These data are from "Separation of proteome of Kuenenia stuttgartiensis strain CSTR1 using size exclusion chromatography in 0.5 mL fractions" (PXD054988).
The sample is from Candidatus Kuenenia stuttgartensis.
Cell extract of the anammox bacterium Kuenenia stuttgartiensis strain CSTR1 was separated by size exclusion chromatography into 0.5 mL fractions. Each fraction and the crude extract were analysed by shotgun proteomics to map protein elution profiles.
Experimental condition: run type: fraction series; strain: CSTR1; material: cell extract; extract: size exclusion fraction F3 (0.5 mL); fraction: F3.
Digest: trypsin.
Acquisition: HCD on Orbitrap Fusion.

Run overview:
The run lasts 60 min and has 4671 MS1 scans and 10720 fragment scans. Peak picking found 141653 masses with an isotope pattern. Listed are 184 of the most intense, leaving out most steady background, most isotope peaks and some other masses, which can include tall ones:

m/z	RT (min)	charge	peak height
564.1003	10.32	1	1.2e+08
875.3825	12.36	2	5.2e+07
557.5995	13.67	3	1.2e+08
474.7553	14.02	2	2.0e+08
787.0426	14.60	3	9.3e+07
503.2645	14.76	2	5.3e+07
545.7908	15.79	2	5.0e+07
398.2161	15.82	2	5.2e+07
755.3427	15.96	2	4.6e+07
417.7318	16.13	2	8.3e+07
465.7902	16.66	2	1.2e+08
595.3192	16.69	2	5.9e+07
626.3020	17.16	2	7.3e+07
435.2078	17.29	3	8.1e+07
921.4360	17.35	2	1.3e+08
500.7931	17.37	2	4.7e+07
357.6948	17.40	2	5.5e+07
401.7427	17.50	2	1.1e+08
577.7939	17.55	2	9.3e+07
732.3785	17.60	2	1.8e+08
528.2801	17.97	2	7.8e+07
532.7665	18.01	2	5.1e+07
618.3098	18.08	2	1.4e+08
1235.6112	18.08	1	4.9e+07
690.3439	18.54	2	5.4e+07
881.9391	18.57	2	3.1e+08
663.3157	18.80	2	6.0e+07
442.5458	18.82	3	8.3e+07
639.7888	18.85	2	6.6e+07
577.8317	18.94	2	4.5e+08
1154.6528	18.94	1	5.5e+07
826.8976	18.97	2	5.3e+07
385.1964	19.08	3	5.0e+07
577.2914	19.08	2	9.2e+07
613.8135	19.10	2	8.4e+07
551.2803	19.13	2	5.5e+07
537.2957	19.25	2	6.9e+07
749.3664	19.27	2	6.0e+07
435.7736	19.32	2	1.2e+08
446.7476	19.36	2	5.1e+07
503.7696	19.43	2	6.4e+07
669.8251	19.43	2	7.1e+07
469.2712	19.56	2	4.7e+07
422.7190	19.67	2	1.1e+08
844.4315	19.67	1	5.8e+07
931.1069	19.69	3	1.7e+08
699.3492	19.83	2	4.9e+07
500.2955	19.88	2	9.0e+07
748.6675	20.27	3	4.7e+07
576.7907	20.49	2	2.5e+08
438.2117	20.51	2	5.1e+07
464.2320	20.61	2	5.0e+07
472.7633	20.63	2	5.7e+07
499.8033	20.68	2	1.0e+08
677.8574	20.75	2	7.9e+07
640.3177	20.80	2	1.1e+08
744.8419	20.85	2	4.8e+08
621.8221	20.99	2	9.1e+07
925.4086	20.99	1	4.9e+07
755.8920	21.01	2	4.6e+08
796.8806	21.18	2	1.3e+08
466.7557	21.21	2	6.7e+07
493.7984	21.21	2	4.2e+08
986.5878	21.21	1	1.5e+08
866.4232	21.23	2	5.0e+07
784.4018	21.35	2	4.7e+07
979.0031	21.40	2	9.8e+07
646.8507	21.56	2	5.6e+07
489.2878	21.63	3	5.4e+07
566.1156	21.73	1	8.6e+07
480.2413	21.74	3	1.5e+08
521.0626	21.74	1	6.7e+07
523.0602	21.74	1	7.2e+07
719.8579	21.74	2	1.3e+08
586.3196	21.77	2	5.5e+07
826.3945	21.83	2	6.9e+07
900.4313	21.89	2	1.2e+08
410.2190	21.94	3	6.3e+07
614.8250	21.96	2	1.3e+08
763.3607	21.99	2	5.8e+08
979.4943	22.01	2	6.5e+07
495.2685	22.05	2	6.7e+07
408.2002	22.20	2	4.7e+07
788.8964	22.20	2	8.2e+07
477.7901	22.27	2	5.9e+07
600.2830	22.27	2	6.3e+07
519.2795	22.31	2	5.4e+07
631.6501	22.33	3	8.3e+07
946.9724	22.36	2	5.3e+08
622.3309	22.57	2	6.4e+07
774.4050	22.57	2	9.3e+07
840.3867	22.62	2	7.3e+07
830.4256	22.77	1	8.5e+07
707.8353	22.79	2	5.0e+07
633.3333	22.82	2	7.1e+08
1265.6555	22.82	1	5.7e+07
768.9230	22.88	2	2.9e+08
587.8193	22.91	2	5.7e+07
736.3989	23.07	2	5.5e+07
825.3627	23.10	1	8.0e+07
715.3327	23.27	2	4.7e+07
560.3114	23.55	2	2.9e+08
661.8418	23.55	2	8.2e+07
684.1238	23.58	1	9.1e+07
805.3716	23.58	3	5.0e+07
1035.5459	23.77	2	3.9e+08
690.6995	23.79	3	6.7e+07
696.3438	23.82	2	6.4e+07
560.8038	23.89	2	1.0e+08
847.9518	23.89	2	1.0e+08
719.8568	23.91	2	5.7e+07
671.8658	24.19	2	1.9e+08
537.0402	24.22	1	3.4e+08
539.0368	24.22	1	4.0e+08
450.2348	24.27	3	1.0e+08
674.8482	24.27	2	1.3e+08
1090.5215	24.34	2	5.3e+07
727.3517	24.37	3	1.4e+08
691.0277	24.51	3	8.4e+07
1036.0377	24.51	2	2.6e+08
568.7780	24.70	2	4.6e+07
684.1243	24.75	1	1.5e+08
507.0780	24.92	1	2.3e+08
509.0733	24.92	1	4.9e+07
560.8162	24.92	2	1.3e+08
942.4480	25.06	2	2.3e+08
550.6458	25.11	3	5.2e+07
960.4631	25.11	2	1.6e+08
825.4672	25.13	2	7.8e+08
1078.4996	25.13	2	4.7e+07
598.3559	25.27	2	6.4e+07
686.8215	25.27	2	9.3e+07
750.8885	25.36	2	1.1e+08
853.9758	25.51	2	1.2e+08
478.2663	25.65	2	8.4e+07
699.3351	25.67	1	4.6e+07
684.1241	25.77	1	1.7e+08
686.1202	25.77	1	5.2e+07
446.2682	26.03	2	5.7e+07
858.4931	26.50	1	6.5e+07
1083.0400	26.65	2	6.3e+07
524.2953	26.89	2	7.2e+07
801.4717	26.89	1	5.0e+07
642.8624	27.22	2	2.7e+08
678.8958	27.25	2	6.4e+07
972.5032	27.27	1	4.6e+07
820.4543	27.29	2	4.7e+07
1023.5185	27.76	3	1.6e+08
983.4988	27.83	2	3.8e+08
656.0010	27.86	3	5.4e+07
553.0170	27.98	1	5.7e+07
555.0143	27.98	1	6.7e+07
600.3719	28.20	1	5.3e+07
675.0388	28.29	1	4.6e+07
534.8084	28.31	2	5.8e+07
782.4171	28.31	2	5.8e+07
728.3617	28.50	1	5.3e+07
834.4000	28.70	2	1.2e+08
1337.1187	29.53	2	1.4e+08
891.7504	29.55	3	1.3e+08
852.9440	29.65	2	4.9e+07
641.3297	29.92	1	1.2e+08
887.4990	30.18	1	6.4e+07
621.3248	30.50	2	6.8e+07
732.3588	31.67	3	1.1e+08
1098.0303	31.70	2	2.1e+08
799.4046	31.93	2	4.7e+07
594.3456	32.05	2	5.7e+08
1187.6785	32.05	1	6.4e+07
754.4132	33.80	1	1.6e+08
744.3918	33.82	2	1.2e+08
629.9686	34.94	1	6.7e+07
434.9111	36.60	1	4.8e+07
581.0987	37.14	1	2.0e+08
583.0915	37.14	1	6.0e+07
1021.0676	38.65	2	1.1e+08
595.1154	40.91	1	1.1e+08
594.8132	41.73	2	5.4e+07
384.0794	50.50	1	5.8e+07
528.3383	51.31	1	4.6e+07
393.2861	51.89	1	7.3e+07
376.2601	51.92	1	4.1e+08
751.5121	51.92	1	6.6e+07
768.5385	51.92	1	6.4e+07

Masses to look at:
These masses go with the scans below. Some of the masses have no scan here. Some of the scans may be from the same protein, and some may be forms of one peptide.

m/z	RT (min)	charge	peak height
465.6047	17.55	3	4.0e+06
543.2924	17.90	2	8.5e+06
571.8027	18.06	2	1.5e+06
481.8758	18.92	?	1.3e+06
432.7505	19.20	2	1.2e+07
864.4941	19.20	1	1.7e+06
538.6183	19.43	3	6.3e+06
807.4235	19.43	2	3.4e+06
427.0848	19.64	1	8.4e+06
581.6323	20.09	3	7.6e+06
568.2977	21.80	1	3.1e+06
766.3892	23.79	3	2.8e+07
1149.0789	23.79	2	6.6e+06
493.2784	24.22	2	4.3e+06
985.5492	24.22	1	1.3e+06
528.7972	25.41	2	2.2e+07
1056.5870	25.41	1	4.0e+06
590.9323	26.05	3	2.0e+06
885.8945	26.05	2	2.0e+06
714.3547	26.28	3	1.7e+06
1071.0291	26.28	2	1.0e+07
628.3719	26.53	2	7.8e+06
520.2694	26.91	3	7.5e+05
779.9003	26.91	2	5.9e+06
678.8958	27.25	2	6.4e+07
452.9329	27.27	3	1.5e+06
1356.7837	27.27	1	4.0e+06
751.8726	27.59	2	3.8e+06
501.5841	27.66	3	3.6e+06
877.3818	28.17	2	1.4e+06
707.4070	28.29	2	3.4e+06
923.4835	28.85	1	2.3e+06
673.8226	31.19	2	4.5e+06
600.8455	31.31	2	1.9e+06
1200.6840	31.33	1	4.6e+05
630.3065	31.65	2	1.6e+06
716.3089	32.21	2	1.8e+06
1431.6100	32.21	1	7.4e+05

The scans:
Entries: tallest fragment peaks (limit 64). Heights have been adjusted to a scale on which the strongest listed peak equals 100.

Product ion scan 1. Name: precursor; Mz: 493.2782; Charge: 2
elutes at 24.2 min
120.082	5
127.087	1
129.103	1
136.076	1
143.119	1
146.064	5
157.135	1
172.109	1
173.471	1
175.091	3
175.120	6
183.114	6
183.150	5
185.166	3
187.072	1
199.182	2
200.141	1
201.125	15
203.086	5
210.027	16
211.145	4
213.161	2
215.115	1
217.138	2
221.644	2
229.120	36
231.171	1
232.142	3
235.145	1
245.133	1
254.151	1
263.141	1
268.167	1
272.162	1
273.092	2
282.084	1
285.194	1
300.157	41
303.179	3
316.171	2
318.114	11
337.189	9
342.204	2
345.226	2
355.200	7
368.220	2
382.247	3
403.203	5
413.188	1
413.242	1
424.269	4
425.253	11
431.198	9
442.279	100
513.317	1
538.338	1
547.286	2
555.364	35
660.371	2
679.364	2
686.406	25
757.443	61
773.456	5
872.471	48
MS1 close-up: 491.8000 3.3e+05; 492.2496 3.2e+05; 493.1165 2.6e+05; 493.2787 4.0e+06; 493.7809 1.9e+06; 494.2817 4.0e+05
Proposed peptides: {"IDAMIPIGR": "99%"}
From: ATP synthase subunit alpha (atpA, Q1Q3H2, Kuenenia stuttgartiensis)
Assigned peaks:
y1 175.120
y2 232.142
y3 345.226
y4 442.279
y4++ 221.644
y5 555.364
y6 686.406
y7 757.443
y8 872.471
b2 229.120
b3 300.157
b4 431.198
y2-NH3 215.115
y4-H2O 424.269
y4-NH3 425.253
y5-NH3 538.338
b4-H2O 413.188
a2 201.125
a3 272.162
a4 403.203
internal AM-CO 175.091
internal IP-CO 183.150
internal DA 187.072
internal AM 203.086
internal IP 211.145
internal MI-CO 217.138
internal MI 245.133
internal PIG 268.167
internal AMI 316.171
internal DAM 318.114

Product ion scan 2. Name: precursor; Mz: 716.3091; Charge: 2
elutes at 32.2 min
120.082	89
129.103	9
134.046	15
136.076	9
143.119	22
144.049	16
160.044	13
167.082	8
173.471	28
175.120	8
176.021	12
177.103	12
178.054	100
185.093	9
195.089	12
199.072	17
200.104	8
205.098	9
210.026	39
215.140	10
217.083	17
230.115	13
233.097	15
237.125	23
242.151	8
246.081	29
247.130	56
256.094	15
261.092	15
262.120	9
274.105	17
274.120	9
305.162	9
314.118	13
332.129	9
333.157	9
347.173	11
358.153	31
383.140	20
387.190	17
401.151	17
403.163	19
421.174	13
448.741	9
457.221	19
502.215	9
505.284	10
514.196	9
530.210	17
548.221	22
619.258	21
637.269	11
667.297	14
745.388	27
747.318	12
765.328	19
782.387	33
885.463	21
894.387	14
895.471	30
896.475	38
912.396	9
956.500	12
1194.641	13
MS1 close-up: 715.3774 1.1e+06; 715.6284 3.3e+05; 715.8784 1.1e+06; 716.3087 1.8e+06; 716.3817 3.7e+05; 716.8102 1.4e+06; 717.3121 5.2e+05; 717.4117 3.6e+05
Proposed peptides: {"EMASFAQFGSELD": "99%"}
From: ATP synthase subunit alpha (atpA, Q1Q3H2, Kuenenia stuttgartiensis)
Assigned peaks:
y1 134.046
y2 247.130
y6 667.297
b2 261.092
b3 332.129
b6 637.269
b7 765.328
b8 912.396
y5-H2O 502.215
b3-H2O 314.118
b4-H2O 401.151
b5-H2O 548.221
b6-H2O 619.258
b7-H2O 747.318
b8-H2O 894.387
a2 233.097
internal GSE-H2O 256.094
internal GSE 274.105
internal QFG 333.157
internal FAQ 347.173
internal GSEL 387.190
internal FGSE 421.174
immonium F 120.082

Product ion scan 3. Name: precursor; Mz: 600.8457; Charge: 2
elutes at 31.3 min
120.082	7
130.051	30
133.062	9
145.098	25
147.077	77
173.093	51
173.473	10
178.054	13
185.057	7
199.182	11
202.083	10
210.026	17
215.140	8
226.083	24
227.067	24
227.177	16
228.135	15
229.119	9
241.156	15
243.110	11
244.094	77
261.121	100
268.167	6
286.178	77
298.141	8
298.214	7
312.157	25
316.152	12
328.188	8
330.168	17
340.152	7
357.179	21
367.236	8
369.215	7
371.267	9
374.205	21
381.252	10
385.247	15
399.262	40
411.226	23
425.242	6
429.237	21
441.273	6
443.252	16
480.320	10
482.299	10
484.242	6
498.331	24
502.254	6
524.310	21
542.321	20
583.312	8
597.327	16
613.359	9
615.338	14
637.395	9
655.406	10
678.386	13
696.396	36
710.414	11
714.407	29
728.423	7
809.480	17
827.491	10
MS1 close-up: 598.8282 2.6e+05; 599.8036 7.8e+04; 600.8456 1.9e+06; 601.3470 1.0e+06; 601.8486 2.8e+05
Proposed peptides: {"TAILVDTIINQ": "99%"}
From: ATP synthase subunit alpha (atpA, Q1Q3H2, Kuenenia stuttgartiensis)
Assigned peaks:
y1 147.077
y2 261.121
y3 374.205
b2 173.093
b3 286.178
b4 399.262
b5 498.331
b6 613.359
b7 714.407
b8 827.491
y1-NH3 130.051
y2-H2O 243.110
y2-NH3 244.094
y3-NH3 357.179
b3-H2O 268.167
b4-H2O 381.252
b5-H2O 480.320
b7-H2O 696.396
b8-H2O 809.480
a2 145.098
a4 371.267
internal IL-CO 199.182
internal TI 215.140
internal IL 227.177
internal IN 228.135
internal VDT-H2O 298.141
internal AIL 298.214
internal DTI-H2O 312.157
internal VDT 316.152
internal LVD 328.188
internal DTI 330.168
internal LVDT 429.237
internal ILVD 441.273
internal DTII 443.252

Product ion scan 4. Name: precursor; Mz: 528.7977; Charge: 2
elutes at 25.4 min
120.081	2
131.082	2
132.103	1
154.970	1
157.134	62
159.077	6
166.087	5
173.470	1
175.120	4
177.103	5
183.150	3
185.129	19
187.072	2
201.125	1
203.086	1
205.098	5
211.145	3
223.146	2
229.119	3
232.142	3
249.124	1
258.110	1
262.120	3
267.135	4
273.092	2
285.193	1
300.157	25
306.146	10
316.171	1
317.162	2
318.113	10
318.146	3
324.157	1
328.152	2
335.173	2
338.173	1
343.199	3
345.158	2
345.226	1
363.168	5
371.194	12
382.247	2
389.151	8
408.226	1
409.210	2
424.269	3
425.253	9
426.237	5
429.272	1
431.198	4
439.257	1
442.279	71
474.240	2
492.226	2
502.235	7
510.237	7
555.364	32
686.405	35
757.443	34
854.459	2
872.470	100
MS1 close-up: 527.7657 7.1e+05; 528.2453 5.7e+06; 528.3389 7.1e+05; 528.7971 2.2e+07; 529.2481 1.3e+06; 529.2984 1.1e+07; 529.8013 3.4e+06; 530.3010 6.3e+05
Against scan 1, this peptide measures about 71.04 Da heavier. Recurring here: that scan's y1, y2, y3, y4, y5, y6, y7 and y8. Shifted by that mass: that scan's b2 to 300.157 (b3 here), b3 to 371.194 (b4 here), b4 to 502.235 (b5 here).
Proposed peptides: {"AIDAMIPIGR": "99%"}
From: ATP synthase subunit alpha (atpA, Q1Q3H2, Kuenenia stuttgartiensis)
Assigned peaks:
y1 175.120
y2 232.142
y3 345.226
y4 442.279
y5 555.364
y6 686.405
y7 757.443
y8 872.470
b2 185.129
b3 300.157
b4 371.194
b5 502.235
y4-H2O 424.269
y4-NH3 425.253
y8-H2O 854.459
a2 157.134
a4 343.199
a5 474.240
internal DA-CO 159.077
internal IP-CO 183.150
internal DA 187.072
internal ID-CO 201.125
internal AM 203.086
internal IP 211.145
internal ID 229.119
internal AMI 316.171
internal DAM 318.113
internal IDAM 431.198

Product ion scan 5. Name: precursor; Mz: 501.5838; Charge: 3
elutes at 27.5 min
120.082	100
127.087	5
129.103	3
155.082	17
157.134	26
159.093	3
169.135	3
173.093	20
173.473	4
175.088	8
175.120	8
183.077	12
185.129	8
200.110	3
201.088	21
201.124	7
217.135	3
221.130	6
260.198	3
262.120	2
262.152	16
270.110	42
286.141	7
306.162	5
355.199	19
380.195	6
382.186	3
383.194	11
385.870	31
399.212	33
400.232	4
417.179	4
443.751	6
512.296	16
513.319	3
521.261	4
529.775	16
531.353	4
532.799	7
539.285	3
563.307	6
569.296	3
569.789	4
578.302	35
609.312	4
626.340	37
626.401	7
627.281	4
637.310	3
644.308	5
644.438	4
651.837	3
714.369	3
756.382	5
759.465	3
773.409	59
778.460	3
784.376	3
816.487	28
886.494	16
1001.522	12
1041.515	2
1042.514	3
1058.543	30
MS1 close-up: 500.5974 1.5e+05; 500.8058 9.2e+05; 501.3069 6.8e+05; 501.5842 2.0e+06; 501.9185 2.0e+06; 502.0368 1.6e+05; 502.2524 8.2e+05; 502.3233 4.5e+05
Proposed peptides: {"EAFPGDIFNLHSR": "99%"}
From: ATP synthase subunit alpha (atpA, Q1Q3H2, Kuenenia stuttgartiensis)
Assigned peaks:
y1 175.120
y2 262.152
y3 399.212
y3++ 200.110
y4 512.296
y5 626.340
y6 773.409
y7 886.494
y7++ 443.751
y8 1001.522
y9 1058.543
y9++ 529.775
y10++ 578.302
y10+++ 385.870
y11++ 651.837
b2 201.088
y3-NH3 382.186
y5-NH3 609.312
y6-NH3 756.382
y9-NH3 1041.515
y9-NH3++ 521.261
y10-H2O++ 569.296
y10-NH3++ 569.789
b2-H2O 183.077
a2 173.093
internal PG-CO 127.087
internal PG 155.082
internal FN 262.120
internal PGD 270.110
internal GDI 286.141
internal PGDI 383.194
internal FPGD 417.179
internal PGDIFN 644.308
immonium F 120.082
y9-NH3 13C 1042.514
Likely interfering peptide: ALGDIASIIK, 2+, precursor 500.81. Ions: b2 185.129, y2 260.198, y5 531.353, y6 644.438, y7 759.465, y8 816.487

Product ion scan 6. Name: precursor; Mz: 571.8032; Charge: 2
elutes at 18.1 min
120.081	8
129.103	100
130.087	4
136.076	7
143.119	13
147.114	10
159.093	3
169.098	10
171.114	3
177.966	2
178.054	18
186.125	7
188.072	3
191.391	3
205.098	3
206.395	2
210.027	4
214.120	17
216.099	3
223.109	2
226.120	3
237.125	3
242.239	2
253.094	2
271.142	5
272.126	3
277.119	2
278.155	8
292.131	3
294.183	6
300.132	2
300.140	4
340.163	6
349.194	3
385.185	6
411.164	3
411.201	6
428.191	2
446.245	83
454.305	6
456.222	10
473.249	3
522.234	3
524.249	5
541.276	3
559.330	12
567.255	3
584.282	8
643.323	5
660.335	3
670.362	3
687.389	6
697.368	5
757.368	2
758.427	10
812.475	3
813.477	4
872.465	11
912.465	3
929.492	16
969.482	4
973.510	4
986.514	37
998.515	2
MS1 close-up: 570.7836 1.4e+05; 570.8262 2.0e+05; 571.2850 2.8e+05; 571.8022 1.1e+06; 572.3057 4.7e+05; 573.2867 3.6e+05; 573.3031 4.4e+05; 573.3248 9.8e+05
Proposed peptides: {"(cam)-VGGNAQIPAMK": "80%", "other": "20%"}
From: ATP synthase subunit alpha (atpA, Q1Q3H2, Kuenenia stuttgartiensis), if the peptide is right
Assigned peaks:
y1 147.114
y2 278.155
y3 349.194
y4 446.245
y5 559.330
y6 687.389
y7 758.427
y8 872.465
y9 929.492
y10 986.514
b2 214.120
b3 271.142
b4 385.185
b5 456.222
b6 584.282
b7 697.368
y1-NH3 130.087
y6-NH3 670.362
y9-NH3 912.465
y10-NH3 969.482
b6-NH3 567.255
a1 129.103
a2 186.125
internal PA 169.098
internal GGNA 300.132
internal PAM 300.140

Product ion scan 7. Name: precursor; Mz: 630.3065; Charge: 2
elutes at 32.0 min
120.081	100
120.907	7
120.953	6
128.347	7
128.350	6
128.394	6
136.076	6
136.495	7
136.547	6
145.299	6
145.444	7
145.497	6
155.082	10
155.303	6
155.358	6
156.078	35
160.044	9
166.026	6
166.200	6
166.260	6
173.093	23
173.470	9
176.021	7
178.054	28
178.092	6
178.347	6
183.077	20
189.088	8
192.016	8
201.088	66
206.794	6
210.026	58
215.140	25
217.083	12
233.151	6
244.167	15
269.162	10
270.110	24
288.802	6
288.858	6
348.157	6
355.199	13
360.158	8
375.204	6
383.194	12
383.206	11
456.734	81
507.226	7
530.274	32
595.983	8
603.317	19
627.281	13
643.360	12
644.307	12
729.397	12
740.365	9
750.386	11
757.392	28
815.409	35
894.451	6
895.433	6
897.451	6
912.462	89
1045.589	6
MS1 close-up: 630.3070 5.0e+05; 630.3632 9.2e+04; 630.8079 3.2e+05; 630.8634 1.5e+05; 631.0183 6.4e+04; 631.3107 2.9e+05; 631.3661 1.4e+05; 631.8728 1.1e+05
Compared with scan 5, this peptide measures about 243.13 Da lighter. Recurring here: that scan's b2. Moved by the same mass: that scan's y3 to 156.078 (y1 here), y4 to 269.162 (y2 here), y5 to 383.206 (y3 here), y6 to 530.274 (y4 here), y7 to 643.360 (y5 here).
Proposed peptides: {"EAFPGDIFNLH": "99%"}
From: ATP synthase subunit alpha (atpA, Q1Q3H2, Kuenenia stuttgartiensis)
Assigned peaks:
y1 156.078
y2 269.162
y3 383.206
y4 530.274
y5 643.360
y7 815.409
y8 912.462
y8++ 456.734
b2 201.088
b3 348.157
y8-H2O 894.451
y8-NH3 895.433
b2-H2O 183.077
a2 173.093
internal PG 155.082
internal PGD 270.110
internal IFN 375.204
internal PGDI 383.194
internal PGDIFN 644.307
immonium F 120.081

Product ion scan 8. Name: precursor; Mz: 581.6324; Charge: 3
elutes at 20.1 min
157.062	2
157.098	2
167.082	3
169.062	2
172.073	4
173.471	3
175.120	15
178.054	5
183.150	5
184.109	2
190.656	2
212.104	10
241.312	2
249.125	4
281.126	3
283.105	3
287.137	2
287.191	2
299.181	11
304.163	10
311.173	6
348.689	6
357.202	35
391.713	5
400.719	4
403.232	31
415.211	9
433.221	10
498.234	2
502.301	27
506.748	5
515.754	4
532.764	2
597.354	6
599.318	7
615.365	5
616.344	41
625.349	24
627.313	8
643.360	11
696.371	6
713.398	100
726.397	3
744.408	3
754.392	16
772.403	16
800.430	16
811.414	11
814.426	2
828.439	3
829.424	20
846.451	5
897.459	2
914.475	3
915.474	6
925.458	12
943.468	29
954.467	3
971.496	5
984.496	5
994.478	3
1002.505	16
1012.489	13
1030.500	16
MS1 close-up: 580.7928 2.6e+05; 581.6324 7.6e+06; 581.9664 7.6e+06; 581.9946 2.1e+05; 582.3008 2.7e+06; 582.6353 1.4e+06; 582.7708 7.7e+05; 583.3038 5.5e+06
Proposed peptides: {"EFRPIEGNSPNVVER": "99%"}
From: ATP synthase subunit alpha (atpA, Q1Q3H2, Kuenenia stuttgartiensis)
Assigned peaks:
y1 175.120
y2 304.163
y3 403.232
y4 502.301
y5 616.344
y6 713.398
y6++ 357.202
y7 800.430
y7++ 400.719
y8 914.475
y9 971.496
b3 433.221
b5 643.360
b6 772.403
b7 829.424
b8 943.468
b9 1030.500
b9++ 515.754
y2-NH3 287.137
y5-NH3 599.318
y6-NH3 696.371
y6-NH3++ 348.689
y7-H2O++ 391.713
y9-NH3 954.467
b5-H2O 625.349
b6-H2O 754.392
b7-H2O 811.414
b8-H2O 925.458
b9-H2O 1012.489
b9-H2O++ 506.748
a2 249.125
a5 615.365
a6 744.408
a8 915.474
a9 1002.505
internal GN 172.073
internal PN-CO 184.109
internal PN 212.104
internal PNV 311.173

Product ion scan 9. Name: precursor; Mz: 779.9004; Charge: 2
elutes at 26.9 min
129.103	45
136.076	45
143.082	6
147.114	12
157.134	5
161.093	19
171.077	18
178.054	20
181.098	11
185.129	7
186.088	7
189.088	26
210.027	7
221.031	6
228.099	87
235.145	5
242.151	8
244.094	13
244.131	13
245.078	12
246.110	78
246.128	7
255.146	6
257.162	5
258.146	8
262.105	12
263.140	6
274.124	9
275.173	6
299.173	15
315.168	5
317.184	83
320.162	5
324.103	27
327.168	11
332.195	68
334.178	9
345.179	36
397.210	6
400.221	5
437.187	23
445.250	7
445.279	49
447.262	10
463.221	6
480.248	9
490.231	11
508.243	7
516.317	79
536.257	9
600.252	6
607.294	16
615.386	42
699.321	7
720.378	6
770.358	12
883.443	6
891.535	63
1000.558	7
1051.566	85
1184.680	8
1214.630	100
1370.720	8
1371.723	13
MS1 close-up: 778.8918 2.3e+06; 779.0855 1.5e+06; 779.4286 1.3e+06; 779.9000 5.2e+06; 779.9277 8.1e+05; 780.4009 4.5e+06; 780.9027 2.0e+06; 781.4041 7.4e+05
Proposed peptides: {"TSGVYC(cam)IYVAIGQK": "99%"}
From: ATP synthase subunit alpha (atpA, Q1Q3H2, Kuenenia stuttgartiensis)
Assigned peaks:
y1 147.114
y2 275.173
y3 332.195
y4 445.279
y5 516.317
y6 615.386
y8 891.535
y9 1051.566
y10 1214.630
y12 1370.720
b2 189.088
b3 246.110
b4 345.179
b5 508.243
y1-H2O 129.103
y2-H2O 257.162
y2-NH3 258.146
y3-NH3 315.168
y13-H2O++ 720.378
b2-H2O 171.077
b3-H2O 228.099
b4-H2O 327.168
b5-H2O 490.231
a2 161.093
a4 317.184
a5 480.248
internal AI-CO 157.134
internal AI 185.129
internal GQ 186.088
internal VY-CO 235.145
internal AIG 242.151
internal SGV 244.131
internal C(cam)I-CO 246.128
internal VY 263.140
internal C(cam)I 274.124
internal IGQ 299.173
internal GVY 320.162
internal YC(cam) 324.103
internal YVA 334.178
internal YC(cam)I 437.187
internal IYVA 447.262
internal VYC(cam)I 536.257
internal YC(cam)IY 600.252
immonium Y 136.076
y12 13C 1371.723

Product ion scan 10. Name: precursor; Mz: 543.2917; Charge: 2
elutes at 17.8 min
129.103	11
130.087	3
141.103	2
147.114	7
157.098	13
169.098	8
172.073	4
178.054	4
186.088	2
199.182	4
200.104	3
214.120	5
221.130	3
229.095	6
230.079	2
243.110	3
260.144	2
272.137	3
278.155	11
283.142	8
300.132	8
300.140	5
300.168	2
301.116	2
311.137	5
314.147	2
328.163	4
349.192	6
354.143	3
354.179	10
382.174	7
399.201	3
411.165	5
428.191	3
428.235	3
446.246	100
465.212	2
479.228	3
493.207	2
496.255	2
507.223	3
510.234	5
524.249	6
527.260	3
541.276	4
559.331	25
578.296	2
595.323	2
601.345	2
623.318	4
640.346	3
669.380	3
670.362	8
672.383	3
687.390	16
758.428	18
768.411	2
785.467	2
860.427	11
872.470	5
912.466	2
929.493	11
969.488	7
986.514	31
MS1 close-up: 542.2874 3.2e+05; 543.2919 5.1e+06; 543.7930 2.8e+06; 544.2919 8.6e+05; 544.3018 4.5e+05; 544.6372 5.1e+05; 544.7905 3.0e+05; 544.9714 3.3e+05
Proposed peptides: {"VGGNAQIPAMK": "99%"}
From: ATP synthase subunit alpha (atpA, Q1Q3H2, Kuenenia stuttgartiensis)
Assigned peaks:
y1 147.114
y2 278.155
y3 349.192
y4 446.246
y5 559.331
y6 687.390
y7 758.428
y8 872.470
y9 929.493
y10 986.514
b2 157.098
b3 214.120
b4 328.163
b5 399.201
b6 527.260
b7 640.346
y1-NH3 130.087
y2-H2O 260.144
y4-H2O 428.235
y6-NH3 670.362
y9-NH3 912.466
y10-NH3 969.488
b4-NH3 311.137
b5-NH3 382.174
b6-NH3 510.234
b7-NH3 623.318
a2 129.103
a4 300.168
internal PA-CO 141.103
internal PA 169.098
internal GN 172.073
internal NA 186.088
internal AQ 200.104
internal GGN 229.095
internal GNA 243.110
internal GGNA 300.132
internal PAM 300.140
internal NAQ 314.147

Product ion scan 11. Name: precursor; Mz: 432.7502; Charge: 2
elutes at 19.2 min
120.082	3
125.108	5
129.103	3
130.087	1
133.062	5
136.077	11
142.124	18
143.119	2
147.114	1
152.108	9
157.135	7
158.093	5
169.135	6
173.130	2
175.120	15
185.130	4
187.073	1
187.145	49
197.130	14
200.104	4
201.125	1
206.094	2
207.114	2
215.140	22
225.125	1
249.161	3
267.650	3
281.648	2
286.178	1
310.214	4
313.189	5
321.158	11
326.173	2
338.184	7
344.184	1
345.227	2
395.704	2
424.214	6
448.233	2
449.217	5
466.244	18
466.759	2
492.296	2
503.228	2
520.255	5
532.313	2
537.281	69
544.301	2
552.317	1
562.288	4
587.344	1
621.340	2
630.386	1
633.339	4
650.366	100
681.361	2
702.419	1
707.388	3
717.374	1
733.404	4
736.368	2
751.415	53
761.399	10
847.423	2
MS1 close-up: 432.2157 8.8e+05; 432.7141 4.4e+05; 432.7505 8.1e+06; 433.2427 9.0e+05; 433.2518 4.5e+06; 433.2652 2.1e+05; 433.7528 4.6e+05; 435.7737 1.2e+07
Proposed peptides: {"LTLAQYR": "98%"}
From: ATP synthase subunit alpha (atpA, Q1Q3H2, Kuenenia stuttgartiensis)
Assigned peaks:
y1 175.120
y2 338.184
y3 466.244
y4 537.281
y5 650.366
y6 751.415
b2 215.140
y1-NH3 158.093
y2-NH3 321.158
y3-H2O 448.233
y3-NH3 449.217
y4-NH3 520.255
y5-NH3 633.339
y6-H2O 733.404
b2-H2O 197.130
b3-H2O 310.214
a2 187.145
internal LA-CO 157.135
internal LA 185.130
internal AQ 200.104
internal TLA 286.178
internal LAQ 313.189
immonium Y 136.077

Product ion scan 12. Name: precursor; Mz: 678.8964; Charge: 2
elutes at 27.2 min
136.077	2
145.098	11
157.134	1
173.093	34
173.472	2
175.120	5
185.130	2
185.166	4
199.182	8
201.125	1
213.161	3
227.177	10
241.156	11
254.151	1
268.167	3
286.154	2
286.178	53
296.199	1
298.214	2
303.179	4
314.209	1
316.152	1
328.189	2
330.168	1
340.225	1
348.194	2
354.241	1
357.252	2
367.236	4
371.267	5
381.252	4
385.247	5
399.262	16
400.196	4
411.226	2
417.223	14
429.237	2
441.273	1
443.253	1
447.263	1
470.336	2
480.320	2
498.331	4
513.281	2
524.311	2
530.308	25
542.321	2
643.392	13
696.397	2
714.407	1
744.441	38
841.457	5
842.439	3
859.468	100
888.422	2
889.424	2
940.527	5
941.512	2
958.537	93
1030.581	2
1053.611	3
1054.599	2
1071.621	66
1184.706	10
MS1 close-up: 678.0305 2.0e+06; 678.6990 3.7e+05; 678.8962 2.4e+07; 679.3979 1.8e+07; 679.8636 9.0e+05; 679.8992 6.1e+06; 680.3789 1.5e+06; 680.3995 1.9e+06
Compared with scan 3, this peptide measures about 156.10 Da heavier. Shared peaks include scan 3's b2, b3, b4, b5 and b7. Shifted by that mass: scan 3's y1 to 303.179 (y2 here), y2 to 417.223 (y3 here), y3 to 530.308 (y4 here).
Proposed peptides: {"TAILVDTIINQR": "99%"}
From: ATP synthase subunit alpha (atpA, Q1Q3H2, Kuenenia stuttgartiensis)
Assigned peaks:
y1 175.120
y2 303.179
y3 417.223
y4 530.308
y5 643.392
y6 744.441
y7 859.468
y8 958.537
y9 1071.621
y10 1184.706
b2 173.093
b3 286.178
b4 399.262
b5 498.331
b7 714.407
y2-NH3 286.154
y3-NH3 400.196
y4-NH3 513.281
y7-H2O 841.457
y7-NH3 842.439
y8-H2O 940.527
y8-NH3 941.512
y9-H2O 1053.611
y9-NH3 1054.599
b3-H2O 268.167
b4-H2O 381.252
b5-H2O 480.320
b7-H2O 696.397
a2 145.098
a4 371.267
a5 470.336
internal AI-CO 157.134
internal AI 185.130
internal LV-CO 185.166
internal IL-CO 199.182
internal LV 213.161
internal IL 227.177
internal AIL 298.214
internal VDT 316.152
internal LVD 328.189
internal DTI 330.168
internal LVDT 429.237
internal ILVD 441.273
internal DTII 443.253

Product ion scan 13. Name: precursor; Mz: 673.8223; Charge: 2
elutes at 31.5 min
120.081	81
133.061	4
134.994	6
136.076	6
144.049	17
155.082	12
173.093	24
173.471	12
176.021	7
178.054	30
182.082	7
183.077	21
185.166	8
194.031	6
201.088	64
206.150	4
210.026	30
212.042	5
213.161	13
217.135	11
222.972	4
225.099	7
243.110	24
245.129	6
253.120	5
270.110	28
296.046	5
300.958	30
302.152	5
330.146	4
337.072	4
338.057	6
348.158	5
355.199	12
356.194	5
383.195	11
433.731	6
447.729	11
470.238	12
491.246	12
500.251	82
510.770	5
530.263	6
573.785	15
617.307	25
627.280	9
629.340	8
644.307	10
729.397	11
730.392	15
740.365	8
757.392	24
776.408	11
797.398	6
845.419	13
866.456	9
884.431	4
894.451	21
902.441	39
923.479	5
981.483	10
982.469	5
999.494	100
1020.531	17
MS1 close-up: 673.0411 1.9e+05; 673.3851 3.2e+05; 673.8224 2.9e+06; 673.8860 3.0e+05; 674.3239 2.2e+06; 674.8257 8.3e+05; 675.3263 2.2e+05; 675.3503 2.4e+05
Against scan 7, this peptide measures about 87.03 Da heavier. The peaks in common include that scan's b2 and b3. Moved by the same mass: scan 7's y1 to 243.110 (y2 here), y2 to 356.194 (y3 here), y3 to 470.238 (y4 here), y4 to 617.307 (y5 here), y5 to 730.392 (y6 here).
Proposed peptides: {"EAFPGDIFNLHS": "99%"}
From: ATP synthase subunit alpha (atpA, Q1Q3H2, Kuenenia stuttgartiensis)
Assigned peaks:
y2 243.110
y3 356.194
y4 470.238
y5 617.307
y6 730.392
y7 845.419
y8 902.441
y9 999.494
y9++ 500.251
y10++ 573.785
b2 201.088
b3 348.158
y2-H2O 225.099
y8-H2O 884.431
y9-H2O 981.483
y9-NH3 982.469
y9-H2O++ 491.246
b2-H2O 183.077
b3-H2O 330.146
a2 173.093
internal PG 155.082
internal FP-CO 217.135
internal FP 245.129
internal PGD 270.110
internal FPG 302.152
internal PGDI 383.195
internal PGDIF 530.263
internal PGDIFN 644.307
immonium F 120.081

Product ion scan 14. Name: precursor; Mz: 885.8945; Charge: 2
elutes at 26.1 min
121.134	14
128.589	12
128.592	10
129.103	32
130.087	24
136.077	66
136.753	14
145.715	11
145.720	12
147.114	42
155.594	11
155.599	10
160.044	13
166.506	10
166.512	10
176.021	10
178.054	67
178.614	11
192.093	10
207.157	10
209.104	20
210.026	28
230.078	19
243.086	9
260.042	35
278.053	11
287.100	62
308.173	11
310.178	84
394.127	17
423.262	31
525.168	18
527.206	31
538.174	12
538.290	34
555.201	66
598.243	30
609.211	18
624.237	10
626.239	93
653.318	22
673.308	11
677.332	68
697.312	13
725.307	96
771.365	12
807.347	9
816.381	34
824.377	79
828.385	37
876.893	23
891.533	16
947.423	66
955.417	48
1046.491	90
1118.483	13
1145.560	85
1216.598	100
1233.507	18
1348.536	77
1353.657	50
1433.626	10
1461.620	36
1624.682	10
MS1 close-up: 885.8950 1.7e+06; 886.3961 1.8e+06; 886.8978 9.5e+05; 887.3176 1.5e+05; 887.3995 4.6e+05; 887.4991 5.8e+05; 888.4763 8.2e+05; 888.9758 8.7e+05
Proposed peptides: {"DNGMHAVVMYDDLYK": "99%"}
From: ATP synthase subunit alpha (atpA, Q1Q3H2, Kuenenia stuttgartiensis)
Assigned peaks:
y1 147.114
y2 310.178
y3 423.262
y4 538.290
y5 653.318
y6 816.381
y7 947.423
y8 1046.491
y9 1145.560
y10 1216.598
y11 1353.657
y11++ 677.332
y13++ 771.365
y14++ 828.385
b2 230.078
b3 287.100
b5 555.201
b6 626.239
b7 725.307
b8 824.377
b9 955.417
b10 1118.483
b11 1233.507
b12 1348.536
b13 1461.620
b14 1624.682
y1-H2O 129.103
y1-NH3 130.087
b5-NH3 538.174
b6-NH3 609.211
b8-NH3 807.347
a5 527.206
a6 598.243
a7 697.312
a13 1433.626
parent-H2O++ 876.893
internal HA 209.104
internal HAV 308.173
internal YDD 394.127
internal MYDD 525.168
immonium Y 136.077

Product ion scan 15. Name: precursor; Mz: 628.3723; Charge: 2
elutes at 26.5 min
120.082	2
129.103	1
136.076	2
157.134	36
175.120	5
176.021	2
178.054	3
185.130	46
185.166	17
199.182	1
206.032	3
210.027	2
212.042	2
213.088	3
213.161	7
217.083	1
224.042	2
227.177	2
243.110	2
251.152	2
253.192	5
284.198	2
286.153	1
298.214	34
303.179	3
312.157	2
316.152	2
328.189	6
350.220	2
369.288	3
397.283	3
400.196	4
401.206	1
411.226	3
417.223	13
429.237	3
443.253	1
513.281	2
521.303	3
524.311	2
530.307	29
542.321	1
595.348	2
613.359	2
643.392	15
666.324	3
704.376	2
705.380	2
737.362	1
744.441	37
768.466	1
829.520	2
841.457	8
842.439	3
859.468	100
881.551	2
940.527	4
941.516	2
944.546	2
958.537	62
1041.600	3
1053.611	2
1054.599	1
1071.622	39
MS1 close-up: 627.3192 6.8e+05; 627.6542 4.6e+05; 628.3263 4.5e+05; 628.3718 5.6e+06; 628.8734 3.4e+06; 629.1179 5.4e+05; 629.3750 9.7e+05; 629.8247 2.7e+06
Against scan 12, this peptide measures about 101.05 Da lighter. Shared peaks include that scan's y2, y3, y4, y5, y6, y7, y8 and y9. Shifted by that mass: scan 12's b3 to 185.130 (b2 here), b4 to 298.214 (b3 here), b5 to 397.283 (b4 here), b7 to 613.359 (b6 here).
Proposed peptides: {"AILVDTIINQR": "99%"}
From: ATP synthase subunit alpha (atpA, Q1Q3H2, Kuenenia stuttgartiensis)
Assigned peaks:
y1 175.120
y2 303.179
y3 417.223
y4 530.307
y5 643.392
y6 744.441
y7 859.468
y8 958.537
y9 1071.622
b2 185.130
b3 298.214
b4 397.283
b6 613.359
y2-NH3 286.153
y3-NH3 400.196
y4-NH3 513.281
y7-H2O 841.457
y7-NH3 842.439
y8-H2O 940.527
y8-NH3 941.516
y9-H2O 1053.611
y9-NH3 1054.599
b6-H2O 595.348
a2 157.134
a4 369.288
internal LV-CO 185.166
internal IL-CO 199.182
internal LV 213.161
internal DT 217.083
internal IL 227.177
internal NQ 243.110
internal VDT 316.152
internal LVD 328.189
internal LVDT 429.237
internal DTII 443.253

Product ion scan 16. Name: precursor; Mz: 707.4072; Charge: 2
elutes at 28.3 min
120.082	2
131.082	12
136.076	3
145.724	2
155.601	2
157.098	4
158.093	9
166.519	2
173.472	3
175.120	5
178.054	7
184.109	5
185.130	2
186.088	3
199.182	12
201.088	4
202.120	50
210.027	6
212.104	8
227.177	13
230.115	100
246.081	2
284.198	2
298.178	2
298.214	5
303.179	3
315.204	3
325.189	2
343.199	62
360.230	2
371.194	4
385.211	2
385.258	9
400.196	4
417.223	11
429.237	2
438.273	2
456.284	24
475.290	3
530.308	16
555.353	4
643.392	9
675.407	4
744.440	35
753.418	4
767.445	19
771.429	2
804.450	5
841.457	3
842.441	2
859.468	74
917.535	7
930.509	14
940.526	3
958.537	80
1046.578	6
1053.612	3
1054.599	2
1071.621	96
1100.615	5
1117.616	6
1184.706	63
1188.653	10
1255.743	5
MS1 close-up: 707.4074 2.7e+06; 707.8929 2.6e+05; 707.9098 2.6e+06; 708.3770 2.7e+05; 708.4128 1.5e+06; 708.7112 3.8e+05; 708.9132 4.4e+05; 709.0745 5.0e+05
Compared with scan 12, the neutral mass is about 57.02 Da heavier. Recurring here: that scan's y3, y4, y5, y6, y7, y8, y9 and y10. Shifted by that mass: that scan's b2 to 230.115, b3 to 343.199, b4 to 456.284, b5 to 555.353, b7 to 771.429.
Proposed peptides: {"(cam)-TAILVDTIINQR": "80%", "other": "20%"}
From: ATP synthase subunit alpha (atpA, Q1Q3H2, Kuenenia stuttgartiensis), if the peptide is right
Assigned peaks:
y1 175.120
y2 303.179
y3 417.223
y4 530.308
y5 643.392
y6 744.440
y7 859.468
y8 958.537
y9 1071.621
y10 1184.706
y11 1255.743
b2 230.115
b3 343.199
b4 456.284
b5 555.353
b7 771.429
y1-NH3 158.093
y3-NH3 400.196
y7-H2O 841.457
y7-NH3 842.441
y8-H2O 940.526
y9-H2O 1053.612
y9-NH3 1054.599
b2-H2O 212.104
b3-H2O 325.189
b4-H2O 438.273
b7-H2O 753.418
a1 131.082
a2 202.120
a3 315.204
internal AI 185.130
internal IL-CO 199.182
internal IL 227.177
internal AIL 298.214
internal LVDT 429.237

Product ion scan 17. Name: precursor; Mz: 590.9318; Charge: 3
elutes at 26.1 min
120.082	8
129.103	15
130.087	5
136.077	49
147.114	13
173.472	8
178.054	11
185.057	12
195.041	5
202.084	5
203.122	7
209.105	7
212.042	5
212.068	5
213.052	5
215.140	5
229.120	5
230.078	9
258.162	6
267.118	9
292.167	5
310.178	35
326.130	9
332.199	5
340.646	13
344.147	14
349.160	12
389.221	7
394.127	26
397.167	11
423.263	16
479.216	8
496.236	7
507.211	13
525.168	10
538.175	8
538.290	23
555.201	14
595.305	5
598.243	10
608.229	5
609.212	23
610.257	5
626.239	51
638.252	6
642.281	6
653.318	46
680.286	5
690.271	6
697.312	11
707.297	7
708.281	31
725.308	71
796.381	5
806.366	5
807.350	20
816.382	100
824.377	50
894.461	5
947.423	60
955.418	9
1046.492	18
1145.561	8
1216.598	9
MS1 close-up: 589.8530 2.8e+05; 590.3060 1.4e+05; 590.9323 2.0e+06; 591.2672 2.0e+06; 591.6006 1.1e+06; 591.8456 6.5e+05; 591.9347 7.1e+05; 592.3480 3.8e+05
Same neutral mass as scan 14, in a different charge state and at about the same time. Shared peaks include that scan's y3, y4, y5, y6, y7, y8, y9 and y10.
Proposed peptides: {"DNGMHAVVMYDDLYK": "99%"}
From: ATP synthase subunit alpha (atpA, Q1Q3H2, Kuenenia stuttgartiensis)
Assigned peaks:
y1 147.114
y2 310.178
y3 423.263
y4 538.290
y5 653.318
y6 816.382
y7 947.423
y8 1046.492
y9 1145.561
y10 1216.598
b2 230.078
b5 555.201
b6 626.239
b7 725.308
b8 824.377
b9 955.418
y1-H2O 129.103
y1-NH3 130.087
y2-H2O 292.167
b2-H2O 212.068
b2-NH3 213.052
b5-NH3 538.175
b6-H2O 608.229
b6-NH3 609.212
b7-H2O 707.297
b7-NH3 708.281
b8-H2O 806.366
b8-NH3 807.350
a2 202.084
a6 598.243
a7 697.312
a8 796.381
internal HA 209.105
internal DL 229.120
internal GMH 326.130
internal DDL 344.147
internal YDD 394.127
internal GMHA 397.167
internal YDDL 507.211
internal MYDD 525.168
immonium Y 136.077

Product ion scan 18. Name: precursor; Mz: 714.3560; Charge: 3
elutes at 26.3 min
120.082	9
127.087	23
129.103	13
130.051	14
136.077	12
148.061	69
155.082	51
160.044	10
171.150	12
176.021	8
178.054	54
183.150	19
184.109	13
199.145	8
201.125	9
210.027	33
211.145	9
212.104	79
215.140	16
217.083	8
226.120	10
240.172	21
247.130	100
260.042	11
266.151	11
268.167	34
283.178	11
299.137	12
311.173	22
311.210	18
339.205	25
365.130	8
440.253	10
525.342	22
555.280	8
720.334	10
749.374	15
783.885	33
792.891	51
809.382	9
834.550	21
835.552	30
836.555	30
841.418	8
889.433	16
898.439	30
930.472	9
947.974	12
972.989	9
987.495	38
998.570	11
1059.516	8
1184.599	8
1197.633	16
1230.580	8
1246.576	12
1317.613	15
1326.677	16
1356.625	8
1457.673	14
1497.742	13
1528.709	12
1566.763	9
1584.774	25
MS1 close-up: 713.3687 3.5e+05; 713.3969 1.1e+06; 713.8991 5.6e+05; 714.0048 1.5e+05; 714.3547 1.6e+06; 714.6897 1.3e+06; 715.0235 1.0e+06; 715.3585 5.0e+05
Proposed peptides: {"GPIATDEFRPIEGNSPNVVE": "99%"}
From: ATP synthase subunit alpha (atpA, Q1Q3H2, Kuenenia stuttgartiensis)
Assigned peaks:
y1 148.061
y2 247.130
b2 155.082
b3 268.167
b4 339.205
b5 440.253
b6 555.280
b9 987.495
b11 1197.633
b12 1326.677
b14 1497.742
b14++ 749.374
b15 1584.774
b15++ 792.891
b16++ 841.418
b17++ 898.439
b18++ 947.974
y1-H2O 130.051
b15-H2O 1566.763
b15-H2O++ 783.885
b17-H2O++ 889.433
a2 127.087
a3 240.172
a4 311.210
internal VV-CO 171.150
internal PI-CO 183.150
internal PN-CO 184.109
internal VV 199.145
internal PI 211.145
internal PN 212.104
internal TD 217.083
internal NSP 299.137
internal PNV 311.173
immonium F 120.082

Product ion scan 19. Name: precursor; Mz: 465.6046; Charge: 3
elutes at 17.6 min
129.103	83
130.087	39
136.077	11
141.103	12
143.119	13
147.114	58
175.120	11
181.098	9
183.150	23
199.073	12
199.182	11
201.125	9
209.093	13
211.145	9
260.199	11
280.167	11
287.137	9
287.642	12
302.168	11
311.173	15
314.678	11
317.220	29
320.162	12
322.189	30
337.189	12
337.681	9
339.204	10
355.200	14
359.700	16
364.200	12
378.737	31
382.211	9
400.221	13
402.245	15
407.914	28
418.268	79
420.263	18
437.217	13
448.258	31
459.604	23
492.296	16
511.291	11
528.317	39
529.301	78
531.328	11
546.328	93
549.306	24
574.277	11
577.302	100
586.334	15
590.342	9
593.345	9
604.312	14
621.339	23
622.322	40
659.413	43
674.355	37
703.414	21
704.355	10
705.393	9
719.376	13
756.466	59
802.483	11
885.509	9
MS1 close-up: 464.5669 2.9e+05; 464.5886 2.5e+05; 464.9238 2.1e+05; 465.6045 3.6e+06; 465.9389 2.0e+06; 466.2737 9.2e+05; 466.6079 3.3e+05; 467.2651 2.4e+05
Proposed peptides: {"(cam)-QPVKEPLQTGIK": "45%", "other": "55%"}
From: ATP synthase subunit alpha (atpA, Q1Q3H2, Kuenenia stuttgartiensis), if the peptide is right
Assigned peaks:
y1 147.114
y2 260.199
y3 317.220
y4 418.268
y5 546.328
y6 659.413
y7 756.466
y7++ 378.737
y8 885.509
b3 382.211
y1-H2O 129.103
y1-NH3 130.087
y4-NH3++ 201.125
y5-H2O 528.317
y5-NH3 529.301
b3-H2O 364.200
b4-H2O 492.296
b5-H2O 621.339
b5-NH3 622.322
b5-H2O++ 311.173
b6-NH3 719.376
b6-H2O++ 359.700
parent-H2O+++ 459.604
internal PL-CO 183.150
internal PL 211.145
internal QTG 287.137
internal KEP-H2O 337.189
internal PLQ 339.204
internal KEP 355.200
internal LQTG 400.221

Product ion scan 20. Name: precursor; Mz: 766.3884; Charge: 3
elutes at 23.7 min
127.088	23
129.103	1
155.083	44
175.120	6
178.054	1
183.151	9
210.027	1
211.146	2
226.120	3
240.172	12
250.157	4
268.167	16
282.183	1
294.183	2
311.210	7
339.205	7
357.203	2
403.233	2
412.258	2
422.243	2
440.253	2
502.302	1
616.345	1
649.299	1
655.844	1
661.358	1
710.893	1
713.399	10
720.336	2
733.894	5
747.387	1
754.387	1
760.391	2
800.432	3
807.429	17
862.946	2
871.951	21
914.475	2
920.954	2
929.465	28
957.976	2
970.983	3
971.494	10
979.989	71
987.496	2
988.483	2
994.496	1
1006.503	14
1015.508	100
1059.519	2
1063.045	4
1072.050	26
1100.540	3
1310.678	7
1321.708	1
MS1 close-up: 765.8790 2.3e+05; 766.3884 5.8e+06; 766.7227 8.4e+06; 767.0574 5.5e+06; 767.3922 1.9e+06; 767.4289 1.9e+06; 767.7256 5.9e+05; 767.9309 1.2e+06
Relative to scan 18, this peptide measures about 156.10 Da heavier. The peaks in common include scan 18's b2, b3, b4, b5 and b9. Shifted by that mass: that scan's y2 to 403.233 (y3 here).
Proposed peptides: {"GPIATDEFRPIEGNSPNVVER": "99%"}
From: ATP synthase subunit alpha (atpA, Q1Q3H2, Kuenenia stuttgartiensis)
Assigned peaks:
y1 175.120
y3 403.233
y4 502.302
y5 616.345
y6 713.399
y6++ 357.203
y7 800.432
y8 914.475
y9 971.494
y10 1100.540
y12 1310.678
y12++ 655.844
y13++ 733.894
y14++ 807.429
y15++ 871.951
y16++ 929.465
y17++ 979.989
y18++ 1015.508
y19++ 1072.050
y20+++ 747.387
b2 155.083
b3 268.167
b4 339.205
b5 440.253
b9 987.496
y15-H2O++ 862.946
y16-NH3++ 920.954
y17-H2O++ 970.983
y18-H2O++ 1006.503
y19-H2O++ 1063.045
b3-H2O 250.157
b5-H2O 422.243
a2 127.088
a3 240.172
a4 311.210
a5 412.258
parent-H2O+++ 760.391
internal PI-CO 183.151
internal PI 211.146
internal PIA 282.183

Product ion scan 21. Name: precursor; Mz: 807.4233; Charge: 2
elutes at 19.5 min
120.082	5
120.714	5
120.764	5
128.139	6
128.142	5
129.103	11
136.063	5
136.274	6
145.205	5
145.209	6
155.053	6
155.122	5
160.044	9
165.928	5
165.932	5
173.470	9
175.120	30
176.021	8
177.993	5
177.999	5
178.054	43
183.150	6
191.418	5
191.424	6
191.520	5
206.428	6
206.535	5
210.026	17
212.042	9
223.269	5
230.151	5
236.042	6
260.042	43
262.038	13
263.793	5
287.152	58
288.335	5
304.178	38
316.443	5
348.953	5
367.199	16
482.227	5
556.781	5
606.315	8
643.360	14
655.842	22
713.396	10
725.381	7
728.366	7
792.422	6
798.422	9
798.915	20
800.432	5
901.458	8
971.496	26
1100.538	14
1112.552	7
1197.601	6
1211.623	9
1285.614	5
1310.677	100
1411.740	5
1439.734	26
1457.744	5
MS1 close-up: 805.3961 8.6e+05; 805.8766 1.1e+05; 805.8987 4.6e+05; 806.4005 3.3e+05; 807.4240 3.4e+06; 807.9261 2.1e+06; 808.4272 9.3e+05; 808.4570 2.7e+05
Compared with scan 8, this peptide measures about 129.04 Da lighter. The peaks in common include that scan's y1, y6, y7 and y9. Moved by the same mass: that scan's b3 to 304.178 (b2 here), b6 to 643.360 (b5 here), b9 to 901.458 (b8 here).
Proposed peptides: {"FRPIEGNSPNVVER": "99%"}
From: ATP synthase subunit alpha (atpA, Q1Q3H2, Kuenenia stuttgartiensis)
Assigned peaks:
y1 175.120
y6 713.396
y7 800.432
y9 971.496
y10 1100.538
b2 304.178
b5 643.360
b8 901.458
b10 1112.552
b10++ 556.781
b11 1211.623
b11++ 606.315
b13 1439.734
y13-NH3++ 725.381
b2-NH3 287.152
a13 1411.740
parent-H2O++ 798.422
parent-NH3++ 798.915
immonium F 120.082

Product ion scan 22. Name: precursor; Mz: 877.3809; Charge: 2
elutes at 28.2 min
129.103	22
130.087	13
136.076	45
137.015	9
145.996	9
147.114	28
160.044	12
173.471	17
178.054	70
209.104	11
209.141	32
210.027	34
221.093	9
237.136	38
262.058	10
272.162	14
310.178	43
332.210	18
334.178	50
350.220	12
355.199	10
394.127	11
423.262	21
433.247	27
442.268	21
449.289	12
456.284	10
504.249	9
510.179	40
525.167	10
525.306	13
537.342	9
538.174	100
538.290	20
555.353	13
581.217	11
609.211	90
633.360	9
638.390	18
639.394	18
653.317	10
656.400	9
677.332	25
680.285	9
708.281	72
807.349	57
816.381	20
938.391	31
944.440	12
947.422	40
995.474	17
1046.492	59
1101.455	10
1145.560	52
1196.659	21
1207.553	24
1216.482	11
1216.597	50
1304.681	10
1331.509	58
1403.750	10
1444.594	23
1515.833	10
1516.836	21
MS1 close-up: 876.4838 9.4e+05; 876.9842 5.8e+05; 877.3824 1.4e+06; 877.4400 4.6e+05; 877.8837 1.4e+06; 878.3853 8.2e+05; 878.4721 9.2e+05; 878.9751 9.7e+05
Relative to scan 17, this peptide measures about 17.03 Da lighter. The peaks in common include scan 17's y3, y4, y5, y6, y7, y8, y9 and y10. Shifted by that mass: scan 17's b5 to 538.174, b6 to 609.211, b7 to 708.281, b8 to 807.349, b9 to 938.391.
Proposed peptides: {"DN(-nh3)GMHAVVMYDDLYK": "70%", "other": "30%"}
From: ATP synthase subunit alpha (atpA, Q1Q3H2, Kuenenia stuttgartiensis), if the peptide is right
Assigned peaks:
y1 147.114
y2 310.178
y3 423.262
y4 538.290
y5 653.317
y6 816.381
y7 947.422
y8 1046.492
y9 1145.560
y10 1216.597
y11++ 677.332
b5 538.174
b6 609.211
b7 708.281
b8 807.349
b9 938.391
b10 1101.455
b11 1216.482
b12 1331.509
b13 1444.594
y1-H2O 129.103
y1-NH3 130.087
a5 510.179
a6 581.217
a7 680.285
internal HA 209.104
internal YDD 394.127
internal MYDD 525.167
immonium Y 136.076

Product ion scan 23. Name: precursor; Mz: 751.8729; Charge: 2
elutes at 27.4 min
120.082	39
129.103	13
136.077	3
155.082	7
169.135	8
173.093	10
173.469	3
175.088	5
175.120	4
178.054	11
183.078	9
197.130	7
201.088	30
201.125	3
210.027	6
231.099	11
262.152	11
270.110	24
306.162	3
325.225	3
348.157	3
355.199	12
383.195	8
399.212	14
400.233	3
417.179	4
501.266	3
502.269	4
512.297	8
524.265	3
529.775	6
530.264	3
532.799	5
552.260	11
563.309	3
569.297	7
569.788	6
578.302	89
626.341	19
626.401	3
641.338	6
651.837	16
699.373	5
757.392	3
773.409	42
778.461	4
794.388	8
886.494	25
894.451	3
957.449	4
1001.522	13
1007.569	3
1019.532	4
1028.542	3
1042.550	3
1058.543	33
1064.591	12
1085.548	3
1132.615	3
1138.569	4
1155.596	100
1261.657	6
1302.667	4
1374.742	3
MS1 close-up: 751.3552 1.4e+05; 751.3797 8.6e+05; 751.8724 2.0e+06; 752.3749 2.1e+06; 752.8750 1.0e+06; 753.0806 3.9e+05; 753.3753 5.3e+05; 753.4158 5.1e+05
Same neutral mass as scan 5, at another charge and at about the same time. The peaks in common include that scan's y5, y6, y7, y8, y9, y9++, y10++ and y11++.
Proposed peptides: {"EAFPGDIFNLHSR": "99%"}
From: ATP synthase subunit alpha (atpA, Q1Q3H2, Kuenenia stuttgartiensis)
Assigned peaks:
y1 175.120
y2 262.152
y3 399.212
y4 512.297
y5 626.341
y6 773.409
y7 886.494
y8 1001.522
y8++ 501.266
y9 1058.543
y9++ 529.775
y10 1155.596
y10++ 578.302
y11 1302.667
y11++ 651.837
b2 201.088
b3 348.157
y10-NH3 1138.569
y10-H2O++ 569.297
y10-NH3++ 569.788
b2-H2O 183.078
a2 173.093
internal PG 155.082
internal PGD 270.110
internal PGDI 383.195
internal FPGD 417.179
internal PGDIF 530.264
immonium F 120.082

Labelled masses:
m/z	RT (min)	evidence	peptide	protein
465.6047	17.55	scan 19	(cam)-QPVKEPLQTGIK (only a guess)	atpA, if the peptide is right
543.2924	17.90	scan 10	VGGNAQIPAMK	atpA
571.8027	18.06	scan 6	(cam)-VGGNAQIPAMK (uncertain)	atpA, if the peptide is right
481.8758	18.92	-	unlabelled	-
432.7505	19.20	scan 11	LTLAQYR	atpA
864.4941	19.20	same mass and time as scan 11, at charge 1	LTLAQYR	atpA
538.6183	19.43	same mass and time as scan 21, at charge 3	FRPIEGNSPNVVER	atpA
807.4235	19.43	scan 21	FRPIEGNSPNVVER	atpA
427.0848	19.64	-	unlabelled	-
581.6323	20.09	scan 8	EFRPIEGNSPNVVER	atpA
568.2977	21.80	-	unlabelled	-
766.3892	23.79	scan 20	GPIATDEFRPIEGNSPNVVER	atpA
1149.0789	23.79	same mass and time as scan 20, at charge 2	GPIATDEFRPIEGNSPNVVER	atpA
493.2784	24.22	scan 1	IDAMIPIGR	atpA
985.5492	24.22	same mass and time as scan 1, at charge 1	IDAMIPIGR	atpA
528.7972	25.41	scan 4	AIDAMIPIGR	atpA
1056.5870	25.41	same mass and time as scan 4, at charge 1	AIDAMIPIGR	atpA
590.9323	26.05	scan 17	DNGMHAVVMYDDLYK	atpA
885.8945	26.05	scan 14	DNGMHAVVMYDDLYK	atpA
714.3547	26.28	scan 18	GPIATDEFRPIEGNSPNVVE	atpA
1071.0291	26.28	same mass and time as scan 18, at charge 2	GPIATDEFRPIEGNSPNVVE	atpA
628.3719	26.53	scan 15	AILVDTIINQR	atpA
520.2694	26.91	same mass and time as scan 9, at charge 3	TSGVYC(cam)IYVAIGQK	atpA
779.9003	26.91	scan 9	TSGVYC(cam)IYVAIGQK	atpA
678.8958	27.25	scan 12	TAILVDTIINQR	atpA
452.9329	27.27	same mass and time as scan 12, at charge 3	TAILVDTIINQR	atpA
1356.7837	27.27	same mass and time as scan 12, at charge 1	TAILVDTIINQR	atpA
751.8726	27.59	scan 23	EAFPGDIFNLHSR	atpA
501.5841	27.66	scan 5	EAFPGDIFNLHSR	atpA
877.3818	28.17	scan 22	DN(-nh3)GMHAVVMYDDLYK (uncertain)	atpA, if the peptide is right
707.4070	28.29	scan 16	(cam)-TAILVDTIINQR (uncertain)	atpA, if the peptide is right
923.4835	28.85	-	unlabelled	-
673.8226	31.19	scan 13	EAFPGDIFNLHS	atpA
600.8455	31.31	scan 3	TAILVDTIINQ	atpA
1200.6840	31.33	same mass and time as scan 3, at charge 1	TAILVDTIINQ	atpA
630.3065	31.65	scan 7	EAFPGDIFNLH	atpA
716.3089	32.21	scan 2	EMASFAQFGSELD	atpA
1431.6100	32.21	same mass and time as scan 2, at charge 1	EMASFAQFGSELD	atpA

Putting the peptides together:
- Scans 1, 2, 3, 4, 5, 7, 8, 9, 10, 11, 12, 13, 14, 15, 17, 18, 20, 21 and 23: 17 peptides of ATP synthase subunit alpha (atpA, Q1Q3H2, Kuenenia stuttgartiensis). These scans cover residues 119-139, 152-161, 176-201, 251-265, 284-296, 366-376 and 384-403 of its 504 residues. Scans 6, 16, 19 and 22 may belong here too.